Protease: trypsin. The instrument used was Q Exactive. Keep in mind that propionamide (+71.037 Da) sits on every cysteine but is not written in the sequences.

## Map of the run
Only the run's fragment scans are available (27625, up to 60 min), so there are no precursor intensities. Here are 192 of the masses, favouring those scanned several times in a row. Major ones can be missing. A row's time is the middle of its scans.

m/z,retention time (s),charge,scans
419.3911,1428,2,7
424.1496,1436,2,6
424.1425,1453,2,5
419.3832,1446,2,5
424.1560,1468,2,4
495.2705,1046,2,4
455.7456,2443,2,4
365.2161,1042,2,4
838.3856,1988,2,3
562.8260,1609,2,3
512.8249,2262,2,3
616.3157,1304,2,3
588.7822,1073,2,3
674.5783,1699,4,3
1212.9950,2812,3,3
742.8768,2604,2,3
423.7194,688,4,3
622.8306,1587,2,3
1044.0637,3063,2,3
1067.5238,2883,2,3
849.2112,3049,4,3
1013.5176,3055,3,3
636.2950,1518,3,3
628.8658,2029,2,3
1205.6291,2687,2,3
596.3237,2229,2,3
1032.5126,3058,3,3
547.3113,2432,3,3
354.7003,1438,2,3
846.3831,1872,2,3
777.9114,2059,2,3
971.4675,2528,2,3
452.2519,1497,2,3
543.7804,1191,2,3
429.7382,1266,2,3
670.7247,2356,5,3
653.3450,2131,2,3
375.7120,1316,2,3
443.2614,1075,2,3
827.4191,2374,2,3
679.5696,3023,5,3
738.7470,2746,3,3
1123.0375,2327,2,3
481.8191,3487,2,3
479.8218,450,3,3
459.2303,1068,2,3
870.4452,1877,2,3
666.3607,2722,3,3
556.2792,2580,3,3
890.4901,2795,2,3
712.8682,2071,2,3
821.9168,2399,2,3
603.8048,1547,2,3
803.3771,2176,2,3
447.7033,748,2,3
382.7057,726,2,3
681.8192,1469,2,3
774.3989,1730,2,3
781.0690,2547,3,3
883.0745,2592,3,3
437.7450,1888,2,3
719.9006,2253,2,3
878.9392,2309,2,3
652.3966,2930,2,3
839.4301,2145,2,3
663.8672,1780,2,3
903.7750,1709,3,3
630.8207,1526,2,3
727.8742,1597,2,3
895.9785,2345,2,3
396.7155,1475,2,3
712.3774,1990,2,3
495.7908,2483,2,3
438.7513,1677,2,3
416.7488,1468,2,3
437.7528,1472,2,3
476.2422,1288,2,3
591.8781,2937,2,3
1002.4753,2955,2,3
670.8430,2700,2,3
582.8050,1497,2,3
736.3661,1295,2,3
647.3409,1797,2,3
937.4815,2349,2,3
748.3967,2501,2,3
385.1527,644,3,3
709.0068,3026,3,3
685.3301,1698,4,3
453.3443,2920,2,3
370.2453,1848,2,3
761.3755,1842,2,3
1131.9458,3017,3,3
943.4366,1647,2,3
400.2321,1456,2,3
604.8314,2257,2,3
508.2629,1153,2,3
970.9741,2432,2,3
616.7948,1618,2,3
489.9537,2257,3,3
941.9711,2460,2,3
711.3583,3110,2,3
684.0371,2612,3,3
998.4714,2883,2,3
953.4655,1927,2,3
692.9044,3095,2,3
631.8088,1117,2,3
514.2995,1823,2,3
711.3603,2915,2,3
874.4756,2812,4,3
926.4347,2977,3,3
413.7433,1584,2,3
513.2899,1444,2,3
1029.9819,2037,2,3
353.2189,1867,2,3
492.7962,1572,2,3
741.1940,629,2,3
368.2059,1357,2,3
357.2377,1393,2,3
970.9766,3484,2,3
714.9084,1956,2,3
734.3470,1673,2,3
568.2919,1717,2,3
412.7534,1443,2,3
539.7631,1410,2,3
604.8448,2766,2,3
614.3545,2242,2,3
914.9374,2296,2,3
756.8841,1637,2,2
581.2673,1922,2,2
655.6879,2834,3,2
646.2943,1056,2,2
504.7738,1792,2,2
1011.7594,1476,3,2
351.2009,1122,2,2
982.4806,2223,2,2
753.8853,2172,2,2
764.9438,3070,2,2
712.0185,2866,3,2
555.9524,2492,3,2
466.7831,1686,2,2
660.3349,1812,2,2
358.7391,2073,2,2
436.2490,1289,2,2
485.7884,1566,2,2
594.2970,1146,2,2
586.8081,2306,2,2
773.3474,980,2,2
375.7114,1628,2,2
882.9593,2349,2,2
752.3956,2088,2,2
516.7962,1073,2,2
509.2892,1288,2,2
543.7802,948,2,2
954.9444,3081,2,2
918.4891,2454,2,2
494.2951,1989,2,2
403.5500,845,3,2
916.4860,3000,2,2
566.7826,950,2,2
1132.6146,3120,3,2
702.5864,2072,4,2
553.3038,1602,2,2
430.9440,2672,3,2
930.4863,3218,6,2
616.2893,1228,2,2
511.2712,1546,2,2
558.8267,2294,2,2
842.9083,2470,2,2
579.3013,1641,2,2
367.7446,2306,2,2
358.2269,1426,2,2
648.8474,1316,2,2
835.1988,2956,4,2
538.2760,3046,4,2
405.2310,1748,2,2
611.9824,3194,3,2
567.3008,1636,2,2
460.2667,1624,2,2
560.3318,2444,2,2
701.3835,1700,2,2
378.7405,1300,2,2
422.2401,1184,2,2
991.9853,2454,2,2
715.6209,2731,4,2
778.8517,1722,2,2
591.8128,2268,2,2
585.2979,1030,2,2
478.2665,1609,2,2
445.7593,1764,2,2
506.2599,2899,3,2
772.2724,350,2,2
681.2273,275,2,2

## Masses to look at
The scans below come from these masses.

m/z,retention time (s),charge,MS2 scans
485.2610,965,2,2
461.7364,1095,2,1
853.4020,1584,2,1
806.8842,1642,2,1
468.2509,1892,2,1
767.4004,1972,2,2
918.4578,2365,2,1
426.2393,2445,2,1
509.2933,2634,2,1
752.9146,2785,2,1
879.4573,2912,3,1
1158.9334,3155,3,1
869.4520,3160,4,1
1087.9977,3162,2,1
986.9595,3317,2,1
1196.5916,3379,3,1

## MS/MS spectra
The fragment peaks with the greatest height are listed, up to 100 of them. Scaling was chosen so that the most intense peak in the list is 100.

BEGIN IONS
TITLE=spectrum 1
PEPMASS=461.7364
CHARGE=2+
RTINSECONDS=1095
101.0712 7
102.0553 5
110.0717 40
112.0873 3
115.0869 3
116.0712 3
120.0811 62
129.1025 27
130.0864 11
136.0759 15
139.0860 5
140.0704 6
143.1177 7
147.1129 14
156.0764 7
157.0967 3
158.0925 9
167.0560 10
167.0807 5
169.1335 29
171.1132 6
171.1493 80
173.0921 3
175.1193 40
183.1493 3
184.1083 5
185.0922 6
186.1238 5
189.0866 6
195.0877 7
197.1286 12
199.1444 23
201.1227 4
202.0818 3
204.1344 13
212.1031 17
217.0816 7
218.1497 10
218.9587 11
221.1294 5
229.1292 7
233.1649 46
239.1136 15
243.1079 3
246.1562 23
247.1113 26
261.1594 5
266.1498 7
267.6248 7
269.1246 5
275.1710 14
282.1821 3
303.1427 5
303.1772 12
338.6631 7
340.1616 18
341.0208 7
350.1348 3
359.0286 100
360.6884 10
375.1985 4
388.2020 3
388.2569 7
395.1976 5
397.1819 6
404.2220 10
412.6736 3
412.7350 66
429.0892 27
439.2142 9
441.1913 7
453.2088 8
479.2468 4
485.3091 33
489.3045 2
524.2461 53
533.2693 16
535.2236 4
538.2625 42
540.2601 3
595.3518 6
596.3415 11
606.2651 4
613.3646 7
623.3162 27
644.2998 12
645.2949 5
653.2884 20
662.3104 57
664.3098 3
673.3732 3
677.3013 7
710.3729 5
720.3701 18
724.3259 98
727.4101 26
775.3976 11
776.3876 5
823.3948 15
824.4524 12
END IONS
Sequences that fit:
- VVADYEAR | 0.99
Explained peaks: 102.06 (E immonium); 112.09 (R-NH3 immonium); 136.08 (Y immonium); 158.09 (y1-NH3+); 171.15 (a2+); 175.12 (y1+); 199.14 (b2+); 229.13 (y2-NH3+); 246.16 (y2+); 350.13 (internal ADY); 375.20 (y3+); 538.26 (y4+); 653.29 (y5+); 724.33 (y6+); 823.39 (y7+)
Looks chimeric with: GGSPVAYDR (2+), giving 202.08 (b3+); 453.21 (y3+); 524.25 (y4+); 623.32 (y5+); 720.37 (y6+)

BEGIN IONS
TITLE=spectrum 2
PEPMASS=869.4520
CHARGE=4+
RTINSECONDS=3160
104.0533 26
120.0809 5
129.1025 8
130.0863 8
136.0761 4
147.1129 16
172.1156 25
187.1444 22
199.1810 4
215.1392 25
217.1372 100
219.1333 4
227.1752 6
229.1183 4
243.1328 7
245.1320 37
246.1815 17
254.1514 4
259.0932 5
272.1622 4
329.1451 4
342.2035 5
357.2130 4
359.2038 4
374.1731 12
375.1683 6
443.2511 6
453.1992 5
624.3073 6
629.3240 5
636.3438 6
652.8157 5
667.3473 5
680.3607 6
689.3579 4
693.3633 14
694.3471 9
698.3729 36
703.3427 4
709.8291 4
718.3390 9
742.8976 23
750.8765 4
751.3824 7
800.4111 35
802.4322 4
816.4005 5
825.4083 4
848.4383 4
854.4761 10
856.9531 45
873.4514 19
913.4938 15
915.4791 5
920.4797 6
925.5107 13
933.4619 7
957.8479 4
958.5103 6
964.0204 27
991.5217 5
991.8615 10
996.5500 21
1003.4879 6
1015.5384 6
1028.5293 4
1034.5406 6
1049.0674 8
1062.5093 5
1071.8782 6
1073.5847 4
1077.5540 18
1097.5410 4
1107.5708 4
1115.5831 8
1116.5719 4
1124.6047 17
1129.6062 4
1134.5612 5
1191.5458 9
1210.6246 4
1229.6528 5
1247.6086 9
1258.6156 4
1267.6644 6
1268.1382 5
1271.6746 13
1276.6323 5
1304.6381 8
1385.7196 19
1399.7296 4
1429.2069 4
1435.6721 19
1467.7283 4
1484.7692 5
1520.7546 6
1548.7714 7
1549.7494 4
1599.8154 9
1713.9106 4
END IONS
Sequences that fit:
- MLEETIRPYNMGITLLDVNFQAARPPEEVK | 0.99
Explained peaks: 104.05 (M immonium); 120.08 (F immonium); 129.10 (y1-H2O+); 130.09 (y1-NH3+); 136.08 (Y immonium); 147.11 (y1+); 187.14 (internal TI-CO); 199.18 (internal LL-CO); 215.14 (internal TI); 217.14 (a2+); 227.18 (internal LL); 229.12 (internal LD); 243.13 (internal LE); 245.13 (b2+); 246.18 (y2+); 254.15 (internal GIT-H2O); 259.09 (internal EE); 272.16 (internal GIT); 329.15 (internal DVN); 342.20 (internal LLD); 357.21 (y3-H2O+); 374.17 (b3+); 375.17 (internal PYN); 443.25 (internal TLLD); 453.20 (internal PPEE); 624.31 (b10++); 636.34 (y11++); 680.36 (y6-H2O+); 693.36 (y12++); 698.37 (y6+); 709.83 (b12-NH3++); 718.34 (b12++); 742.90 (y13++); 800.41 (y14++); 816.40 (b14-H2O++); 825.41 (b14++); 848.44 (y15-NH3++); 854.48 (y7+); 856.95 (y15++); 873.45 (b7+); 913.49 (y16++); 925.51 (y8+); 957.85 (y25+++); 964.02 (y17++); 991.52 (y26+++); 991.86 (y26+++ iso1); 996.55 (y9+); 1034.54 (y27+++); 1049.07 (y19++); 1077.55 (y28+++); 1107.57 (y10-NH3+); 1124.60 (y10+); 1247.61 (b10+); 1271.67 (y11+); 1385.72 (y12+); 1435.67 (b12+); 1599.82 (y14+)

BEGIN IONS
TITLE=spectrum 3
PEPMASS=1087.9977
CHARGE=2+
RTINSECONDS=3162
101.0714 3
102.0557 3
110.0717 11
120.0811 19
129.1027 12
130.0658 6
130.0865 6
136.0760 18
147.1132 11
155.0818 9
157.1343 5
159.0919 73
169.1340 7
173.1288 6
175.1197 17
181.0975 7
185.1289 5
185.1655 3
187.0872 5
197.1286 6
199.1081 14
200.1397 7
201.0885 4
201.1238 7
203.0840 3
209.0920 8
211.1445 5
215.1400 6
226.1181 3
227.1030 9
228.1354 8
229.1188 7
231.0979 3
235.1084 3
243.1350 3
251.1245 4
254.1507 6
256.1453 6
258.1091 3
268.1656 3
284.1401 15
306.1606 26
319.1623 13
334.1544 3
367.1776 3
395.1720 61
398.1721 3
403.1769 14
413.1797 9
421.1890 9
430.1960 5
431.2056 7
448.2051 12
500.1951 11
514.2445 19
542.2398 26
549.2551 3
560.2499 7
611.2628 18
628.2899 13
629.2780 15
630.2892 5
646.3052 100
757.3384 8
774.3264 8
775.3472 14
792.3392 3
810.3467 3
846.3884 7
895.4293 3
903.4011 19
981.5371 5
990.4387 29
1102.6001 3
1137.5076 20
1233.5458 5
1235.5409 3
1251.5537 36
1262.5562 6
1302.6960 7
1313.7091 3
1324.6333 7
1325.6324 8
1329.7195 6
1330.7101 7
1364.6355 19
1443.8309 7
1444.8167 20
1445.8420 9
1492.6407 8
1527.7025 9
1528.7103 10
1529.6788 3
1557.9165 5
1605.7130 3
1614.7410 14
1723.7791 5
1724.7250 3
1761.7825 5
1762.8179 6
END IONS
Sequences that fit:
- EPWFSYINFSGAEPTEGDK at M+1 | 0.99
Explained peaks: 102.06 (a1+); 120.08 (F immonium); 129.10 (y1-H2O+); 130.09 (y1-NH3+); 136.08 (Y immonium); 147.11 (y1+); 159.09 (W immonium); 199.11 (a2+); 200.14 (internal IN-CO); 201.09 (internal AE); 209.09 (b2-H2O+); 227.10 (b2+); 228.14 (internal IN); 231.10 (internal TE); 235.11 (internal FS); 256.15 (internal PW-CO); 258.11 (internal GAE); 284.14 (internal PW); 306.16 (internal WF-CO); 319.16 (y3+); 334.15 (internal WF); 395.17 (b3-H2O+); 398.17 (internal FSY); 403.18 (internal WFS-H2O); 413.18 (b3+); 421.19 (internal WFS); 430.20 (y4-H2O+); 431.21 (internal PWF); 448.21 (y4+); 542.24 (b4-H2O+); 549.26 (y5+); 560.25 (b4+); 628.29 (y6-H2O+); 629.28 (b5-H2O+); 646.31 (y6+); 757.34 (y7-H2O+); 775.35 (y7+); 792.34 (b6-H2O+); 810.35 (b6+); 846.39 (y8+); 903.40 (y9+); 990.44 (y10+); 1137.51 (y11+); 1233.55 (y12-H2O+); 1251.55 (y12+); 1364.64 (y13+); 1527.70 (y14+); 1528.71 (y14+ iso1); 1614.74 (y15+); 1761.78 (y16+)

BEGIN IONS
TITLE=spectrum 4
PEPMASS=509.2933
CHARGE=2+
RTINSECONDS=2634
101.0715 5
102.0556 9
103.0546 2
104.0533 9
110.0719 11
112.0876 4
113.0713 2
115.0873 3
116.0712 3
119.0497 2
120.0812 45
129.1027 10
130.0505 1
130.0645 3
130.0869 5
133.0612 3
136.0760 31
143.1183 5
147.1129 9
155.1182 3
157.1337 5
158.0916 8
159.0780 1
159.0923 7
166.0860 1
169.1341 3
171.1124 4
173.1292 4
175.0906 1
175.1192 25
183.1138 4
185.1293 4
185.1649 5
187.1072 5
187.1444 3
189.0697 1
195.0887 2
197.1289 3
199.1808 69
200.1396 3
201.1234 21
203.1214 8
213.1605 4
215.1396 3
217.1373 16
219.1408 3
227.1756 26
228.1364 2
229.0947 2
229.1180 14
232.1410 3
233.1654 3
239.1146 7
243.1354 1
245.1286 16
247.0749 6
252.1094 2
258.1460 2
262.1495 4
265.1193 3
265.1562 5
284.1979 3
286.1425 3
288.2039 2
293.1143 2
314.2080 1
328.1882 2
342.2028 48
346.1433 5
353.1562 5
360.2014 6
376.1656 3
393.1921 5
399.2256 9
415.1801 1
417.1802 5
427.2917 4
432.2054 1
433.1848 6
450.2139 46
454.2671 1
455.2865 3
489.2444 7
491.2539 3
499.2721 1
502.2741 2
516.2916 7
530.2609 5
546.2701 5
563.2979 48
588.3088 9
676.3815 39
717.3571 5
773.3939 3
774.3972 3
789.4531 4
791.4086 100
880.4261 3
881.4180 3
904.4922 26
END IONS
Sequences that fit:
- ILDILGMSR | 0.99
Explained peaks: 104.05 (M immonium); 112.09 (R-NH3 immonium); 143.12 (internal LG-CO); 158.09 (y1-NH3+); 171.11 (internal LG); 175.12 (y1+); 189.07 (internal GM); 199.18 (a2+); 201.12 (internal LD-CO); 227.18 (b2+); 229.12 (internal LD); 262.15 (y2+); 284.20 (internal ILG); 314.21 (a3+); 342.20 (b3+); 376.17 (y3-NH3+); 393.19 (y3+); 399.23 (internal DILG); 427.29 (a4+); 432.21 (y4-H2O+); 433.18 (y4-NH3+); 450.21 (y4+); 455.29 (b4+); 546.27 (y5-NH3+); 563.30 (y5+); 676.38 (y6+); 773.39 (y7-H2O+); 774.40 (y7-H2O+ iso1); 791.41 (y7+); 904.49 (y8+)

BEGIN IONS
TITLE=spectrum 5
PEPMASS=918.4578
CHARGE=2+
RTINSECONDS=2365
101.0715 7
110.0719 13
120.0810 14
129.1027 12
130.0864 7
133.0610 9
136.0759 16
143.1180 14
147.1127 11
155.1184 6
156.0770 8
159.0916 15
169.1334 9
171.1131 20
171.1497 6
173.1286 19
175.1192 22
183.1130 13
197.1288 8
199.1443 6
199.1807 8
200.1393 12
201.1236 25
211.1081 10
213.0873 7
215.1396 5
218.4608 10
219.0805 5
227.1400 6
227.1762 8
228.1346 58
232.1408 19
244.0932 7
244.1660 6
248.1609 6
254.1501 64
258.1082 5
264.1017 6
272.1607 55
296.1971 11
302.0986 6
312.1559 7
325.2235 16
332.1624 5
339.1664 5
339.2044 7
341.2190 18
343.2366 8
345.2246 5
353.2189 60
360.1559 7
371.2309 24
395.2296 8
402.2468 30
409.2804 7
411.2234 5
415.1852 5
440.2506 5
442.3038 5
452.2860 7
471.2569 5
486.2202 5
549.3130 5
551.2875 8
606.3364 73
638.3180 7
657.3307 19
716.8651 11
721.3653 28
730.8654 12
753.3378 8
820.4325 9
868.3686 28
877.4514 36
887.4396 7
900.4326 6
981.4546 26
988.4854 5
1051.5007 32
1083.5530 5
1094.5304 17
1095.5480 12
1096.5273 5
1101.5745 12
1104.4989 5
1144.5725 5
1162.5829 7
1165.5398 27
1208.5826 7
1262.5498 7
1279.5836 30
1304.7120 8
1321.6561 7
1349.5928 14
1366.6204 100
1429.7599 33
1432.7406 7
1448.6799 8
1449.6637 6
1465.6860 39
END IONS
Sequences that fit:
- GLTVVSNNCGVDGFGLGR | 0.99
Explained peaks: 120.08 (F immonium); 143.12 (a2+); 171.11 (b2+); 171.15 (internal VV-CO); 173.13 (internal TV-CO); 175.12 (y1+); 183.11 (internal TV-H2O); 197.13 (internal LT-H2O); 199.14 (internal VV); 201.12 (internal TV); 215.14 (internal LT); 228.13 (internal GLG); 232.14 (y2+); 244.17 (a3+); 254.15 (b3-H2O+); 272.16 (b3+); 343.24 (a4+); 345.22 (y3+); 353.22 (b4-H2O+); 371.23 (b4+); 402.25 (y4+); 452.29 (b5-H2O+); 549.31 (y5+); 606.34 (y6+); 721.37 (y7+); 820.43 (y8+); 877.45 (y9+); 1051.50 (y10+); 1165.54 (y11+); 1262.55 (y12-NH3+); 1279.58 (y12+); 1349.59 (y13-NH3+); 1366.62 (y13+); 1465.69 (y14+)

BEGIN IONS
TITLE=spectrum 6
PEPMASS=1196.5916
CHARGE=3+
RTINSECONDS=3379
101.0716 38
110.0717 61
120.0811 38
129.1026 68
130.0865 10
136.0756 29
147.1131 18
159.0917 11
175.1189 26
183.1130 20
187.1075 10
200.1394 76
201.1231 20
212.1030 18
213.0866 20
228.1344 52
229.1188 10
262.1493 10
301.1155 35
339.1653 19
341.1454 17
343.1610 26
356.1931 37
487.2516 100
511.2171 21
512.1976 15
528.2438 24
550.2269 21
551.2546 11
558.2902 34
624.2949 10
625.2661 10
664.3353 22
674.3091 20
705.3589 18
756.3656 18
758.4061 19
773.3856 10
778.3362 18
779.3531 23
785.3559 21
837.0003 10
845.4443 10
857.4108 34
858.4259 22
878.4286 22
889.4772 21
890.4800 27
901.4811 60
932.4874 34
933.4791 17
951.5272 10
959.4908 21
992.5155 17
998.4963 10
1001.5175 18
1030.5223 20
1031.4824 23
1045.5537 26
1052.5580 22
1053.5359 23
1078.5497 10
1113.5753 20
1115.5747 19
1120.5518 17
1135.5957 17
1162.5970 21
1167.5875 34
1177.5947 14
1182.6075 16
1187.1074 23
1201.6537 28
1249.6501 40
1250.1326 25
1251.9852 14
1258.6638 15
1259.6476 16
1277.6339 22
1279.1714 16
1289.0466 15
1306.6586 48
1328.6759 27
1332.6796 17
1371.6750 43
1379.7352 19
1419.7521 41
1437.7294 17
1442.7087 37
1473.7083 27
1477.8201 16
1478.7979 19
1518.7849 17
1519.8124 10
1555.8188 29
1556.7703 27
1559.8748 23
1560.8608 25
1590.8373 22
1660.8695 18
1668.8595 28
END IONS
Sequences that fit:
- NLQGDIDCTGPMLTATDVIIAGFHEPVFAPQDK at M+3 | 0.99
Explained peaks: 101.07 (Q immonium); 110.07 (H immonium); 120.08 (F immonium); 129.10 (y1-H2O+); 130.09 (y1-NH3+); 147.11 (y1+); 200.14 (a2+); 228.13 (b2+); 301.12 (internal QGD); 339.17 (b3-NH3+); 341.15 (internal PQD); 356.19 (b3+); 487.25 (y4+); 511.22 (b5-NH3+); 528.24 (b5+); 558.29 (y5+); 624.29 (b6-NH3+); 705.36 (y6+); 901.48 (y8+); 933.48 (y17-NH3++); 992.52 (y18++); 1030.52 (y9+); 1078.55 (y20++); 1167.59 (y10+); 1371.68 (y12+); 1442.71 (y13+)

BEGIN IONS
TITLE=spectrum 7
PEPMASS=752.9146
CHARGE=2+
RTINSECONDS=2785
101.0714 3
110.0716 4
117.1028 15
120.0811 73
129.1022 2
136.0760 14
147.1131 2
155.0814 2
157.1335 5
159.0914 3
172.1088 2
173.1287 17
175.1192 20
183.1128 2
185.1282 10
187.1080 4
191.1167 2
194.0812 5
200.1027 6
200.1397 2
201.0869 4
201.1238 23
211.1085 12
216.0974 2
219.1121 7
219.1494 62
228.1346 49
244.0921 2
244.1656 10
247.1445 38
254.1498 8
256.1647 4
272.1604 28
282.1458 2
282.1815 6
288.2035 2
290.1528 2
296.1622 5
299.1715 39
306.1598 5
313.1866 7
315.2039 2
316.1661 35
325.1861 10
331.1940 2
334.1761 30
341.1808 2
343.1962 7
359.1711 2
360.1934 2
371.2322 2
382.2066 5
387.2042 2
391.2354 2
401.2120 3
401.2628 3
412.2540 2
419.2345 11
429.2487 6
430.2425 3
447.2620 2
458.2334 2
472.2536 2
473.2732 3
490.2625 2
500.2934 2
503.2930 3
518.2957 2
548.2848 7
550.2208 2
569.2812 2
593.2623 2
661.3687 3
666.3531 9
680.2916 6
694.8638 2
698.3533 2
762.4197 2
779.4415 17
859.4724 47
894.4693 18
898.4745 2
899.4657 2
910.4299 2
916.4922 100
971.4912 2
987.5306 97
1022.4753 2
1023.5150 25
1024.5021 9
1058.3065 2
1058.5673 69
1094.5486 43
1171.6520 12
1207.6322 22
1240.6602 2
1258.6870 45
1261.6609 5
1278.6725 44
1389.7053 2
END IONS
Sequences that fit:
- FVSLAAGPTLEIMR | 0.99
Explained peaks: 120.08 (F immonium); 155.08 (internal GP); 157.13 (internal LA-CO); 173.13 (internal SL-CO); 175.12 (y1+); 183.11 (internal SL-H2O); 185.13 (internal LA); 187.11 (internal VS); 200.10 (internal AAG); 201.12 (internal SL); 219.15 (a2+); 247.14 (b2+); 254.15 (internal SLA-H2O); 256.16 (internal LAA); 272.16 (internal SLA); 306.16 (y2+); 313.19 (internal LAAG); 316.17 (b3-H2O+); 334.18 (b3+); 343.20 (internal SLAA); 371.23 (internal VSLA); 429.25 (b4-H2O+); 430.24 (y7++); 447.26 (b4+); 518.30 (b5+); 548.28 (y4+); 661.37 (y5+); 762.42 (y6+); 859.47 (y7+); 898.47 (y8-H2O+); 899.47 (y8-NH3+); 916.49 (y8+); 987.53 (y9+); 1058.57 (y10+); 1171.65 (y11+); 1258.69 (y12+)

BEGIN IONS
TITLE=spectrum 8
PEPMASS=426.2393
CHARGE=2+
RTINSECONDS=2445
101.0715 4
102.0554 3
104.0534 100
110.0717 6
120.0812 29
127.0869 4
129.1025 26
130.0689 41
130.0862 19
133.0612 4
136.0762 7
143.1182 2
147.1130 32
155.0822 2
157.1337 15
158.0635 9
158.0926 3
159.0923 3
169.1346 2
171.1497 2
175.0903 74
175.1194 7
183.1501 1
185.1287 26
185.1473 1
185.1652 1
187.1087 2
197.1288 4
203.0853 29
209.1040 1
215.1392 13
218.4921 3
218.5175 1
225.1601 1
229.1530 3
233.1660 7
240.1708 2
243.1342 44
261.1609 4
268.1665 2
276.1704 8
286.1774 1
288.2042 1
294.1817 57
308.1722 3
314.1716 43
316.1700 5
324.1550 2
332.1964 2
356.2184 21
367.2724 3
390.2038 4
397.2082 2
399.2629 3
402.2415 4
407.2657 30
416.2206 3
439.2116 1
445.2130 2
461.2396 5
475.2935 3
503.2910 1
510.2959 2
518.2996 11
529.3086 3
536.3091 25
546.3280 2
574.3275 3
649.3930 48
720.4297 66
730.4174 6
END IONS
Sequences that fit:
- MALELFK | 0.99
Explained peaks: 102.06 (E immonium); 104.05 (M immonium); 120.08 (F immonium); 129.10 (y1-H2O+); 130.09 (y1-NH3+); 147.11 (y1+); 157.13 (internal AL-CO); 175.09 (a2+); 185.13 (internal AL); 203.09 (b2+); 215.14 (internal LE-CO); 233.17 (internal LF-CO); 243.13 (internal LE); 261.16 (internal LF); 276.17 (y2-H2O+); 294.18 (y2+); 314.17 (internal ALE); 316.17 (b3+); 356.22 (internal LEL); 390.20 (internal ELF); 407.27 (y3+); 445.21 (b4+); 503.29 (internal LELF); 518.30 (y4-H2O+); 536.31 (y4+); 649.39 (y5+); 720.43 (y6+)

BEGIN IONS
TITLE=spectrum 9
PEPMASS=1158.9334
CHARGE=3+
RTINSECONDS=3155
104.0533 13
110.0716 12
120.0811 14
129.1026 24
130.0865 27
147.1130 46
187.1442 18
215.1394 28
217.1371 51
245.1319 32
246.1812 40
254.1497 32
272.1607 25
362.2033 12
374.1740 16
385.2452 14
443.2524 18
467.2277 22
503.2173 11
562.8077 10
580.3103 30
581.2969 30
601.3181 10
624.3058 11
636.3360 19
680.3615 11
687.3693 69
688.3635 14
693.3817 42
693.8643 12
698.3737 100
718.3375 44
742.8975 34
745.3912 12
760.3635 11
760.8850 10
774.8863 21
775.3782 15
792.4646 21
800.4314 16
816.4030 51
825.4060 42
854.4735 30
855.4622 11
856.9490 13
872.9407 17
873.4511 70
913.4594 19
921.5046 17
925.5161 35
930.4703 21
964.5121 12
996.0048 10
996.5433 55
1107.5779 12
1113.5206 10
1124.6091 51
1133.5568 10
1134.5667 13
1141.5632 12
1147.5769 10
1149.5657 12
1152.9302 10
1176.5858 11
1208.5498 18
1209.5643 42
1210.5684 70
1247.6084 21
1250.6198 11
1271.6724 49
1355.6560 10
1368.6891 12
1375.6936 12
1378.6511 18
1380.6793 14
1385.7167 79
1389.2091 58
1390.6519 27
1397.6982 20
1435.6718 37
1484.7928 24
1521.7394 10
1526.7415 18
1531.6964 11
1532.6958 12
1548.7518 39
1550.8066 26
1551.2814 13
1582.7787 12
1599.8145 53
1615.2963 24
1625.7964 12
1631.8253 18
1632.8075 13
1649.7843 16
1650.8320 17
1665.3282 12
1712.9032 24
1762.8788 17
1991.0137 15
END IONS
The same neutral mass as scan 2, at another charge and at about the same time. Shared peaks include that scan's y9+, y10+, y11+, y11++, y12+, y13++, y14+ and y15++.
Sequences that fit:
- MLEETIRPYNMGITLLDVNFQAARPPEEVK | 0.99
Explained peaks: 104.05 (M immonium); 120.08 (F immonium); 129.10 (y1-H2O+); 130.09 (y1-NH3+); 147.11 (y1+); 187.14 (internal TI-CO); 215.14 (internal TI); 217.14 (a2+); 245.13 (b2+); 246.18 (y2+); 254.15 (internal GIT-H2O); 272.16 (internal GIT); 374.17 (b3+); 385.25 (internal GITL); 443.25 (internal TLLD); 503.22 (b4+); 562.81 (y10++); 601.32 (y5+); 624.31 (b10++); 636.34 (y11++); 680.36 (y6-H2O+); 698.37 (y6+); 718.34 (b12++); 742.90 (y13++); 774.89 (b13++); 816.40 (b14-H2O++); 825.41 (b14++); 854.47 (y7+); 856.95 (y15++); 872.94 (b15-H2O++); 873.45 (b7+); 925.52 (y8+); 996.00 (b17++); 996.54 (y9+); 1107.58 (y10-NH3+); 1124.61 (y10+); 1133.56 (b9+); 1134.57 (b9+ iso1); 1152.93 (parent-H2O+++); 1247.61 (b10+); 1271.67 (y11+); 1368.69 (y12-NH3+); 1378.65 (b11+); 1380.68 (b24-NH3++); 1385.72 (y12+); 1389.21 (b24++); 1435.67 (b12+); 1484.79 (y13+); 1548.75 (b13+); 1582.78 (y14-NH3+); 1599.81 (y14+); 1615.30 (b28++); 1649.78 (b14+); 1712.90 (y15+); 1762.88 (b15+); 1991.01 (b17+)

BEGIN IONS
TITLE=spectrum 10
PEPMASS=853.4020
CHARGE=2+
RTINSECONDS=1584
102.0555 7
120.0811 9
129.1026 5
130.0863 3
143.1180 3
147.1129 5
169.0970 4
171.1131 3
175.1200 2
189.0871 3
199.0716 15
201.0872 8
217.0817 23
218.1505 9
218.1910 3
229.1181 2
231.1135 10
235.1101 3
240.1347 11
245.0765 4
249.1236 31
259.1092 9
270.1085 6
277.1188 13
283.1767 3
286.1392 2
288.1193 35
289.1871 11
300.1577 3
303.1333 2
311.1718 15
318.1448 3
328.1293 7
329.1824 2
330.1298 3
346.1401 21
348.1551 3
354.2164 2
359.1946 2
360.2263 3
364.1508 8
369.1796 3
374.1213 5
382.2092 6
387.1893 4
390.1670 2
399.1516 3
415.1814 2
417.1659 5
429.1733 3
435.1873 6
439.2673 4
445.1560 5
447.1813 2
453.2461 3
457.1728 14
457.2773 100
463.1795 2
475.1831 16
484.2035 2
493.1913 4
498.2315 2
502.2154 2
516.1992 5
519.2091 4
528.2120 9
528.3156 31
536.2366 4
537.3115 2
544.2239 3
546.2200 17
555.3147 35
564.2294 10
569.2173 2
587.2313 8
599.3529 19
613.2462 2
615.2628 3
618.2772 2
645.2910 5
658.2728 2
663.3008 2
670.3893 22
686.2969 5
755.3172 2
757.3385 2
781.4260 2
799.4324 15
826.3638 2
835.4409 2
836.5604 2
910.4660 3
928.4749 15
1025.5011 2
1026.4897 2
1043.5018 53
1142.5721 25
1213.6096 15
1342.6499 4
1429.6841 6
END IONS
Sequences that fit:
- EFSEAVDEEAAAPAAAK | 0.99
Explained peaks: 102.06 (a1+); 120.08 (F immonium); 129.10 (y1-H2O+); 130.09 (y1-NH3+); 143.12 (internal AV-CO); 147.11 (y1+); 169.10 (internal AP); 171.11 (internal AV); 189.09 (internal SE-CO); 199.07 (internal SE-H2O); 201.09 (internal EA); 217.08 (internal SE); 218.15 (y2+); 235.11 (internal FS); 240.13 (internal AAP); 245.08 (internal DE); 249.12 (a2+); 259.11 (b2-H2O+); 270.11 (internal SEA-H2O); 277.12 (b2+); 286.14 (internal AVD); 288.12 (internal SEA); 289.19 (y3+); 300.16 (internal EAV); 311.17 (internal AAAP); 330.13 (internal EEA); 346.14 (b3-H2O+); 360.23 (y4+); 364.15 (b3+); 374.12 (internal DEE); 387.19 (internal SEAV); 415.18 (internal EAVD); 435.19 (internal FSEA); 445.16 (internal DEEA); 457.28 (y5+); 475.18 (b4-H2O+); 493.19 (b4+); 528.32 (y6+); 536.24 (a5+); 546.22 (b5-H2O+); 564.23 (b5+); 599.35 (y7+); 645.29 (b6-H2O+); 663.30 (b6+); 670.39 (y8+); 781.43 (y9-H2O+); 799.43 (y9+); 910.47 (y10-H2O+); 928.47 (y10+); 1025.50 (y11-H2O+); 1043.50 (y11+); 1142.57 (y12+); 1213.61 (y13+); 1342.65 (y14+); 1429.68 (y15+)

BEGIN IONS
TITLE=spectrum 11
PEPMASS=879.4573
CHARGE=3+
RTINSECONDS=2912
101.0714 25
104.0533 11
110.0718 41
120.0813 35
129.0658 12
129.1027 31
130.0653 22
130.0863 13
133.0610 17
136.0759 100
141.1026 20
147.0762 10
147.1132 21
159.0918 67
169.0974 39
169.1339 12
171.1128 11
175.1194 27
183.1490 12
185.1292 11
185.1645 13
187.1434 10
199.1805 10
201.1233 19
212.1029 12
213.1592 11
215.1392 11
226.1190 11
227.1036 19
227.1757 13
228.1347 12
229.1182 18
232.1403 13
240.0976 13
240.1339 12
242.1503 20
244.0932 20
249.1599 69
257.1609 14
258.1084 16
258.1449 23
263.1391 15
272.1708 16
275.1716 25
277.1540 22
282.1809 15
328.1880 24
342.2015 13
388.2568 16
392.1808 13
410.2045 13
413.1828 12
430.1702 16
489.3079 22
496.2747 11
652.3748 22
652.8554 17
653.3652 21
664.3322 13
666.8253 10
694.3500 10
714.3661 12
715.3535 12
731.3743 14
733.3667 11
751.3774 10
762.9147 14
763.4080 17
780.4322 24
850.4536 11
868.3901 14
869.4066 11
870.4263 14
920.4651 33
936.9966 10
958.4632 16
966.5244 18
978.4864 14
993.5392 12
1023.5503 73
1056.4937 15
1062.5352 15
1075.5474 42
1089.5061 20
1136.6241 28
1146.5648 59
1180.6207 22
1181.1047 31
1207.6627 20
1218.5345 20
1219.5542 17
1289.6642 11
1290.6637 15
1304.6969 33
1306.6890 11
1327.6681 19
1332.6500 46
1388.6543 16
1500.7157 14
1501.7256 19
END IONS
Sequences that fit:
- IYDQMLRPEWPALGSVQYTIQK | 0.99
Explained peaks: 101.07 (Q immonium); 104.05 (M immonium); 129.10 (y1-H2O+); 130.09 (y1-NH3+); 136.08 (Y immonium); 141.10 (internal PA-CO); 147.11 (y1+); 159.09 (W immonium); 169.10 (internal PA); 171.11 (internal LG); 185.13 (internal AL); 187.14 (internal TI-CO); 215.14 (internal TI); 227.10 (internal PE); 228.13 (internal VQ); 242.15 (internal IQ); 244.09 (internal DQ); 249.16 (a2+); 257.16 (y2-H2O+); 258.14 (y2-NH3+); 275.17 (y2+); 277.15 (b2+); 282.18 (internal PAL); 388.26 (y3+); 392.18 (b3+); 413.18 (internal PEW); 489.31 (y4+); 652.37 (y5+); 652.86 (y12++); 666.83 (b10++); 715.35 (b11++); 763.41 (y6-NH3+); 780.43 (y6+); 850.45 (y15-NH3++); 870.43 (b15-H2O++); 920.47 (b7+); 937.00 (y16++); 966.52 (y8+); 993.54 (y17++); 1023.55 (y9+); 1136.62 (y10+); 1146.56 (b9+); 1180.62 (y20++); 1207.66 (y11+); 1304.70 (y12+); 1332.65 (b10+); 1500.72 (b12+); 1501.73 (b12+ iso1)

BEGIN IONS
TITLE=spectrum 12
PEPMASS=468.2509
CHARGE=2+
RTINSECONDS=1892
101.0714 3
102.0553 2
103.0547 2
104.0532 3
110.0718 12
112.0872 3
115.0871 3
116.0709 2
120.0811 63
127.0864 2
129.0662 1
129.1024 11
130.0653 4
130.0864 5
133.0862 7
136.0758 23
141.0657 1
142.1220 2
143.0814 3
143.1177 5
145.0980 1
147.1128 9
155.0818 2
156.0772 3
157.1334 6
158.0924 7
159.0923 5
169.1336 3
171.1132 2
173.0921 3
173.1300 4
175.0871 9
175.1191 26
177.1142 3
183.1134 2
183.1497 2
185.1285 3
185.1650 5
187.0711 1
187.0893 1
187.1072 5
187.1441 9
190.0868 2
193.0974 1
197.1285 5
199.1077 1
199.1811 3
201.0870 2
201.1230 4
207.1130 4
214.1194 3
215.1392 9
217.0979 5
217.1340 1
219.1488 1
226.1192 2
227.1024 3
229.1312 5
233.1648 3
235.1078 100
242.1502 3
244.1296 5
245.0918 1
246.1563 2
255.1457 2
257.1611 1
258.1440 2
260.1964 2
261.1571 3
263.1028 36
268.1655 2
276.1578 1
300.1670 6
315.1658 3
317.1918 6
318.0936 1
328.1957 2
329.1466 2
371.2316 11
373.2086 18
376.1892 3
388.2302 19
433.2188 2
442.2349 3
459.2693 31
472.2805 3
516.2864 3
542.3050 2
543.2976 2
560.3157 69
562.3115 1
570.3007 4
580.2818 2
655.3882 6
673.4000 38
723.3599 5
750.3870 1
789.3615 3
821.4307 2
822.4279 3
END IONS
Sequences that fit:
- DFLTAAAAR | 0.99
Explained peaks: 112.09 (R-NH3 immonium); 115.09 (internal AA-CO); 120.08 (F immonium); 143.08 (internal AA); 145.10 (internal TA-CO); 155.08 (internal TA-H2O); 158.09 (y1-NH3+); 173.09 (internal TA); 175.12 (y1+); 187.14 (internal LT-CO); 197.13 (internal LT-H2O); 214.12 (internal AAA); 215.14 (internal LT); 226.12 (internal TAA-H2O); 229.13 (y2-NH3+); 235.11 (a2+); 244.13 (internal TAA); 245.09 (b2-H2O+); 246.16 (y2+); 263.10 (b2+); 300.17 (y3-NH3+); 315.17 (internal TAAA); 317.19 (y3+); 328.20 (y7-H2O++); 376.19 (b3+); 388.23 (y4+); 459.27 (y5+); 542.31 (y6-H2O+); 560.32 (y6+); 655.39 (y7-H2O+); 673.40 (y7+)

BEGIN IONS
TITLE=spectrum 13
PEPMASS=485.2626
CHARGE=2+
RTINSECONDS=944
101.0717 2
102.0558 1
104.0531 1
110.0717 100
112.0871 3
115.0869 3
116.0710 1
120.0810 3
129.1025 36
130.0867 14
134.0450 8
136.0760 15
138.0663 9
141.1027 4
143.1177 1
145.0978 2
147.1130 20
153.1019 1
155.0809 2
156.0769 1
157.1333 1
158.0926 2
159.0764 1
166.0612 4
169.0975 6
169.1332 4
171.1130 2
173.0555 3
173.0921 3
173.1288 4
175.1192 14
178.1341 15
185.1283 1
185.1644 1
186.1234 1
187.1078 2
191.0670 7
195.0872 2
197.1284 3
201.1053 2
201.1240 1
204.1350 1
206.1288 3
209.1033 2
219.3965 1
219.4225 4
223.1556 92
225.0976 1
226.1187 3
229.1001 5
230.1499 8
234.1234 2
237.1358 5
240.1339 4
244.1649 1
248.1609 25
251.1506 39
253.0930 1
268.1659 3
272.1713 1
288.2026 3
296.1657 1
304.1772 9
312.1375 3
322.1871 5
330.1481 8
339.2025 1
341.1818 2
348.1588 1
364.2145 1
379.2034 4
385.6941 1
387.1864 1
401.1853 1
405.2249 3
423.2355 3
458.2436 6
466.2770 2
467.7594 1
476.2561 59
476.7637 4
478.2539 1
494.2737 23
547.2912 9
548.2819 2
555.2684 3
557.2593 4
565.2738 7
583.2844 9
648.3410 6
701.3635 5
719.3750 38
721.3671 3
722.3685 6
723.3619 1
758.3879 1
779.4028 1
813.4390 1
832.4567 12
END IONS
Sequences that fit:
- HIATAPMTK | 0.99
Explained peaks: 104.05 (M immonium); 110.07 (H immonium); 129.10 (y1-H2O+); 130.09 (y1-NH3+); 141.10 (internal AP-CO); 145.10 (internal AT-CO); 147.11 (y1+); 155.08 (internal AT-H2O); 157.13 (internal IA-CO); 169.10 (internal AP); 173.09 (internal AT); 185.13 (internal IA); 201.11 (internal PM-CO); 223.16 (a2+); 229.10 (internal PM); 230.15 (y2-H2O+); 248.16 (y2+); 251.15 (b2+); 296.17 (b6++); 304.18 (b3-H2O+); 312.14 (internal PMT-H2O); 322.19 (b3+); 330.15 (internal PMT); 341.18 (internal ATAP); 379.20 (y3+); 401.19 (internal TAPM); 405.22 (b4-H2O+); 423.24 (b4+); 458.24 (y4-H2O+); 466.28 (a5+); 476.26 (y4+); 494.27 (b5+); 547.29 (y5+); 648.34 (y6+); 701.36 (y7-H2O+); 719.38 (y7+); 722.37 (b7+); 832.46 (y8+)

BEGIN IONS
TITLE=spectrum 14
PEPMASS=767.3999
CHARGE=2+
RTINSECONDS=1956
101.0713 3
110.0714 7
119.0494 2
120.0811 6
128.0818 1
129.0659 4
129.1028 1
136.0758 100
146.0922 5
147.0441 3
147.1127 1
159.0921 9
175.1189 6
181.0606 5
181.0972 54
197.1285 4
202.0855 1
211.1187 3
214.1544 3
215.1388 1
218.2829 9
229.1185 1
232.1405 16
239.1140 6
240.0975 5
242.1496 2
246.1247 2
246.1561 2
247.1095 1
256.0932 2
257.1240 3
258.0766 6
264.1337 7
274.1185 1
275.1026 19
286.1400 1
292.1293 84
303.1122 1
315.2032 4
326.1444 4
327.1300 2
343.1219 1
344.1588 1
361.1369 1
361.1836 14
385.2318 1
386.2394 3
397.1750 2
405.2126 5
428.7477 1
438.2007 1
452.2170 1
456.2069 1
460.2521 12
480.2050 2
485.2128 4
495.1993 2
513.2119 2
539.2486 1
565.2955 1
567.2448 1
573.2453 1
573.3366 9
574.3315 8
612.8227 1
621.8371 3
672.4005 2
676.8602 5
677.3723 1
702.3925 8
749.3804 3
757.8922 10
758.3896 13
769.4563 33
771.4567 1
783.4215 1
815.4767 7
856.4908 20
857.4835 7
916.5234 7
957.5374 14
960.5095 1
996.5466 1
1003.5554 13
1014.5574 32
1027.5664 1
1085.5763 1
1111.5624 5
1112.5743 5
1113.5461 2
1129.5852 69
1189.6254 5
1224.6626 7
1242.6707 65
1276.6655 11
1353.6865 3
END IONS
Sequences that fit:
- QQSWSTLQLSQAR at M+1 | 0.90
Explained peaks: 101.07 (a1+); 159.09 (W immonium); 175.12 (y1+); 239.11 (b2-H2O+); 240.10 (b2-NH3+); 246.16 (y2+); 257.12 (b2+); 326.14 (b3-H2O+); 327.13 (b3-NH3+); 344.16 (b3+); 513.21 (b4-NH3+); 574.33 (y5+); 702.39 (y6+); 757.89 (parent-H2O++); 758.39 (parent-NH3++); 815.48 (y7+); 916.52 (y8+); 1003.56 (y9+); 1189.63 (y10+); 1276.67 (y11+)

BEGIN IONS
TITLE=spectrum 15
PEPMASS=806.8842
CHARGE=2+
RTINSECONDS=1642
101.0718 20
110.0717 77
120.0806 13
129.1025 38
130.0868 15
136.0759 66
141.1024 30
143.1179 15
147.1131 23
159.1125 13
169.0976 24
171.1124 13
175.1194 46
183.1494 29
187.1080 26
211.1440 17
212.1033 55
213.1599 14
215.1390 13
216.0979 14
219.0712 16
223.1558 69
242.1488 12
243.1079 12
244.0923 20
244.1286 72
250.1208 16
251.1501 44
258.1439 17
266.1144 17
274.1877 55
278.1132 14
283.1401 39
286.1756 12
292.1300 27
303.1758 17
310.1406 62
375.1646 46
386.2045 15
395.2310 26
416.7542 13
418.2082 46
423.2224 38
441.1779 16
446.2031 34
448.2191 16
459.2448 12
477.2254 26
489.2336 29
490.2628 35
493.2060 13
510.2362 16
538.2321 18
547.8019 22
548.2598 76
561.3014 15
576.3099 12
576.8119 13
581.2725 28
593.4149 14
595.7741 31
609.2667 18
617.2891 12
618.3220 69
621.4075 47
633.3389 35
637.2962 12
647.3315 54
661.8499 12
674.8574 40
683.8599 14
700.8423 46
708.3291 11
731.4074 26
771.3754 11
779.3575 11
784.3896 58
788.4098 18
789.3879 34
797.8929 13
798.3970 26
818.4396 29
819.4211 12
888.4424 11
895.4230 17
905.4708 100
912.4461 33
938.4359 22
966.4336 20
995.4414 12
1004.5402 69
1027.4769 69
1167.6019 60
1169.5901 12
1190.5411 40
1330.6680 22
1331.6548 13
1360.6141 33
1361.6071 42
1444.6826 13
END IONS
Sequences that fit:
- [Gln->pyro-Glu]-QTPLYDQHVACGAR | 0.99
Explained peaks: 101.07 (Q immonium); 110.07 (H immonium); 136.08 (Y immonium); 175.12 (y1+); 292.13 (b3-H2O+); 303.18 (y3+); 310.14 (b3+); 395.23 (a4+); 423.22 (b4+); 448.22 (y8-NH3++); 477.23 (y4+); 489.23 (internal PLYD); 548.26 (y5+); 595.77 (y10++); 647.33 (y6+); 700.84 (y12++); 784.39 (y7+); 895.42 (y8-NH3+); 912.45 (y8+); 938.44 (a8+); 966.43 (b8+); 1027.48 (y9+); 1190.54 (y10+)

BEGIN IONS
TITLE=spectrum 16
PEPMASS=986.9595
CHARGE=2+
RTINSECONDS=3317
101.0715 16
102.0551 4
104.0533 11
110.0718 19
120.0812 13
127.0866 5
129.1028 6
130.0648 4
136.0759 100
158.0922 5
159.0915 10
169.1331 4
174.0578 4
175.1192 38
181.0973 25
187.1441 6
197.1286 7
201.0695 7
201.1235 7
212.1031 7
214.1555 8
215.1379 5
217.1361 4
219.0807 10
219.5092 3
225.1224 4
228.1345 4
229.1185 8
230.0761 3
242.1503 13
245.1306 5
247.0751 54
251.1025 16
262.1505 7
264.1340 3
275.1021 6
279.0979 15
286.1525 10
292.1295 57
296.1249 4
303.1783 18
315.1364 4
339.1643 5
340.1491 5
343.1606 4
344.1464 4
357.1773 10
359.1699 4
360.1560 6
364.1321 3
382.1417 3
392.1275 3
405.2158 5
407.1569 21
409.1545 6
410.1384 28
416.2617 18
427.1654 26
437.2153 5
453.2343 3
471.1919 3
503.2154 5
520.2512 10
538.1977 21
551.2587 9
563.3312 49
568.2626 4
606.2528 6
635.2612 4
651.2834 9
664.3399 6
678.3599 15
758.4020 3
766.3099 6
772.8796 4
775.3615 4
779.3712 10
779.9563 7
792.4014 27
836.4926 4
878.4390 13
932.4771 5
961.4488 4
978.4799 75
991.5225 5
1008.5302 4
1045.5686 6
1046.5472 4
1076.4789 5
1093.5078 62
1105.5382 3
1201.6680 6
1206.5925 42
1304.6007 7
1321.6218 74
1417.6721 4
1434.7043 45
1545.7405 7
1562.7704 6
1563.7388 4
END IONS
Sequences that fit:
- MDYQLDLDWNDFLQR at M+1 | 0.90
Explained peaks: 101.07 (Q immonium); 104.05 (M immonium); 120.08 (F immonium); 136.08 (Y immonium); 158.09 (y1-NH3+); 159.09 (W immonium); 175.12 (y1+); 201.12 (internal LD-CO); 214.16 (internal QL-CO); 219.08 (a2+); 229.12 (internal LD); 230.08 (internal ND); 242.15 (internal QL); 247.08 (b2+); 251.10 (internal DY-CO); 264.13 (internal YQ-CO); 279.10 (internal DY); 286.15 (y2-NH3+); 292.13 (internal YQ); 303.18 (y2+); 344.15 (internal DLD); 357.18 (internal QLD); 382.14 (a3+); 392.13 (b3-H2O+); 405.22 (internal YQL); 407.16 (internal DYQ); 410.14 (b3+); 416.26 (y3+); 538.20 (b4+); 563.33 (y4+); 651.28 (b5+); 678.36 (y5+); 766.31 (b6+); 772.88 (y12-H2O++); 792.40 (y6+); 961.45 (y7-NH3+); 978.48 (y7+); 1076.48 (y8-NH3+); 1093.51 (y8+); 1206.59 (y9+); 1304.60 (y10-NH3+); 1321.62 (y10+); 1417.67 (y11-NH3+); 1434.70 (y11+); 1545.74 (y12-NH3+); 1562.77 (y12+)

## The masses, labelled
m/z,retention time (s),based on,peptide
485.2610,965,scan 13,HIATAPMTK
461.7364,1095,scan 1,VVADYEAR
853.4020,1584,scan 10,EFSEAVDEEAAAPAAAK
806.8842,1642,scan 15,[Gln->pyro-Glu]-QTPLYDQHVACGAR
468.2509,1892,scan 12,DFLTAAAAR
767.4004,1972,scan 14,QQSWSTLQLSQAR at M+1
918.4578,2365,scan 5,GLTVVSNNCGVDGFGLGR
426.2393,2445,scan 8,MALELFK
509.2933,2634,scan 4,ILDILGMSR
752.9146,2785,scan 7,FVSLAAGPTLEIMR
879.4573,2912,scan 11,IYDQMLRPEWPALGSVQYTIQK
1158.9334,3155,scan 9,MLEETIRPYNMGITLLDVNFQAARPPEEVK
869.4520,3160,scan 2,MLEETIRPYNMGITLLDVNFQAARPPEEVK
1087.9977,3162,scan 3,EPWFSYINFSGAEPTEGDK at M+1
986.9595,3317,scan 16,MDYQLDLDWNDFLQR at M+1
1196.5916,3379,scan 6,NLQGDIDCTGPMLTATDVIIAGFHEPVFAPQDK at M+3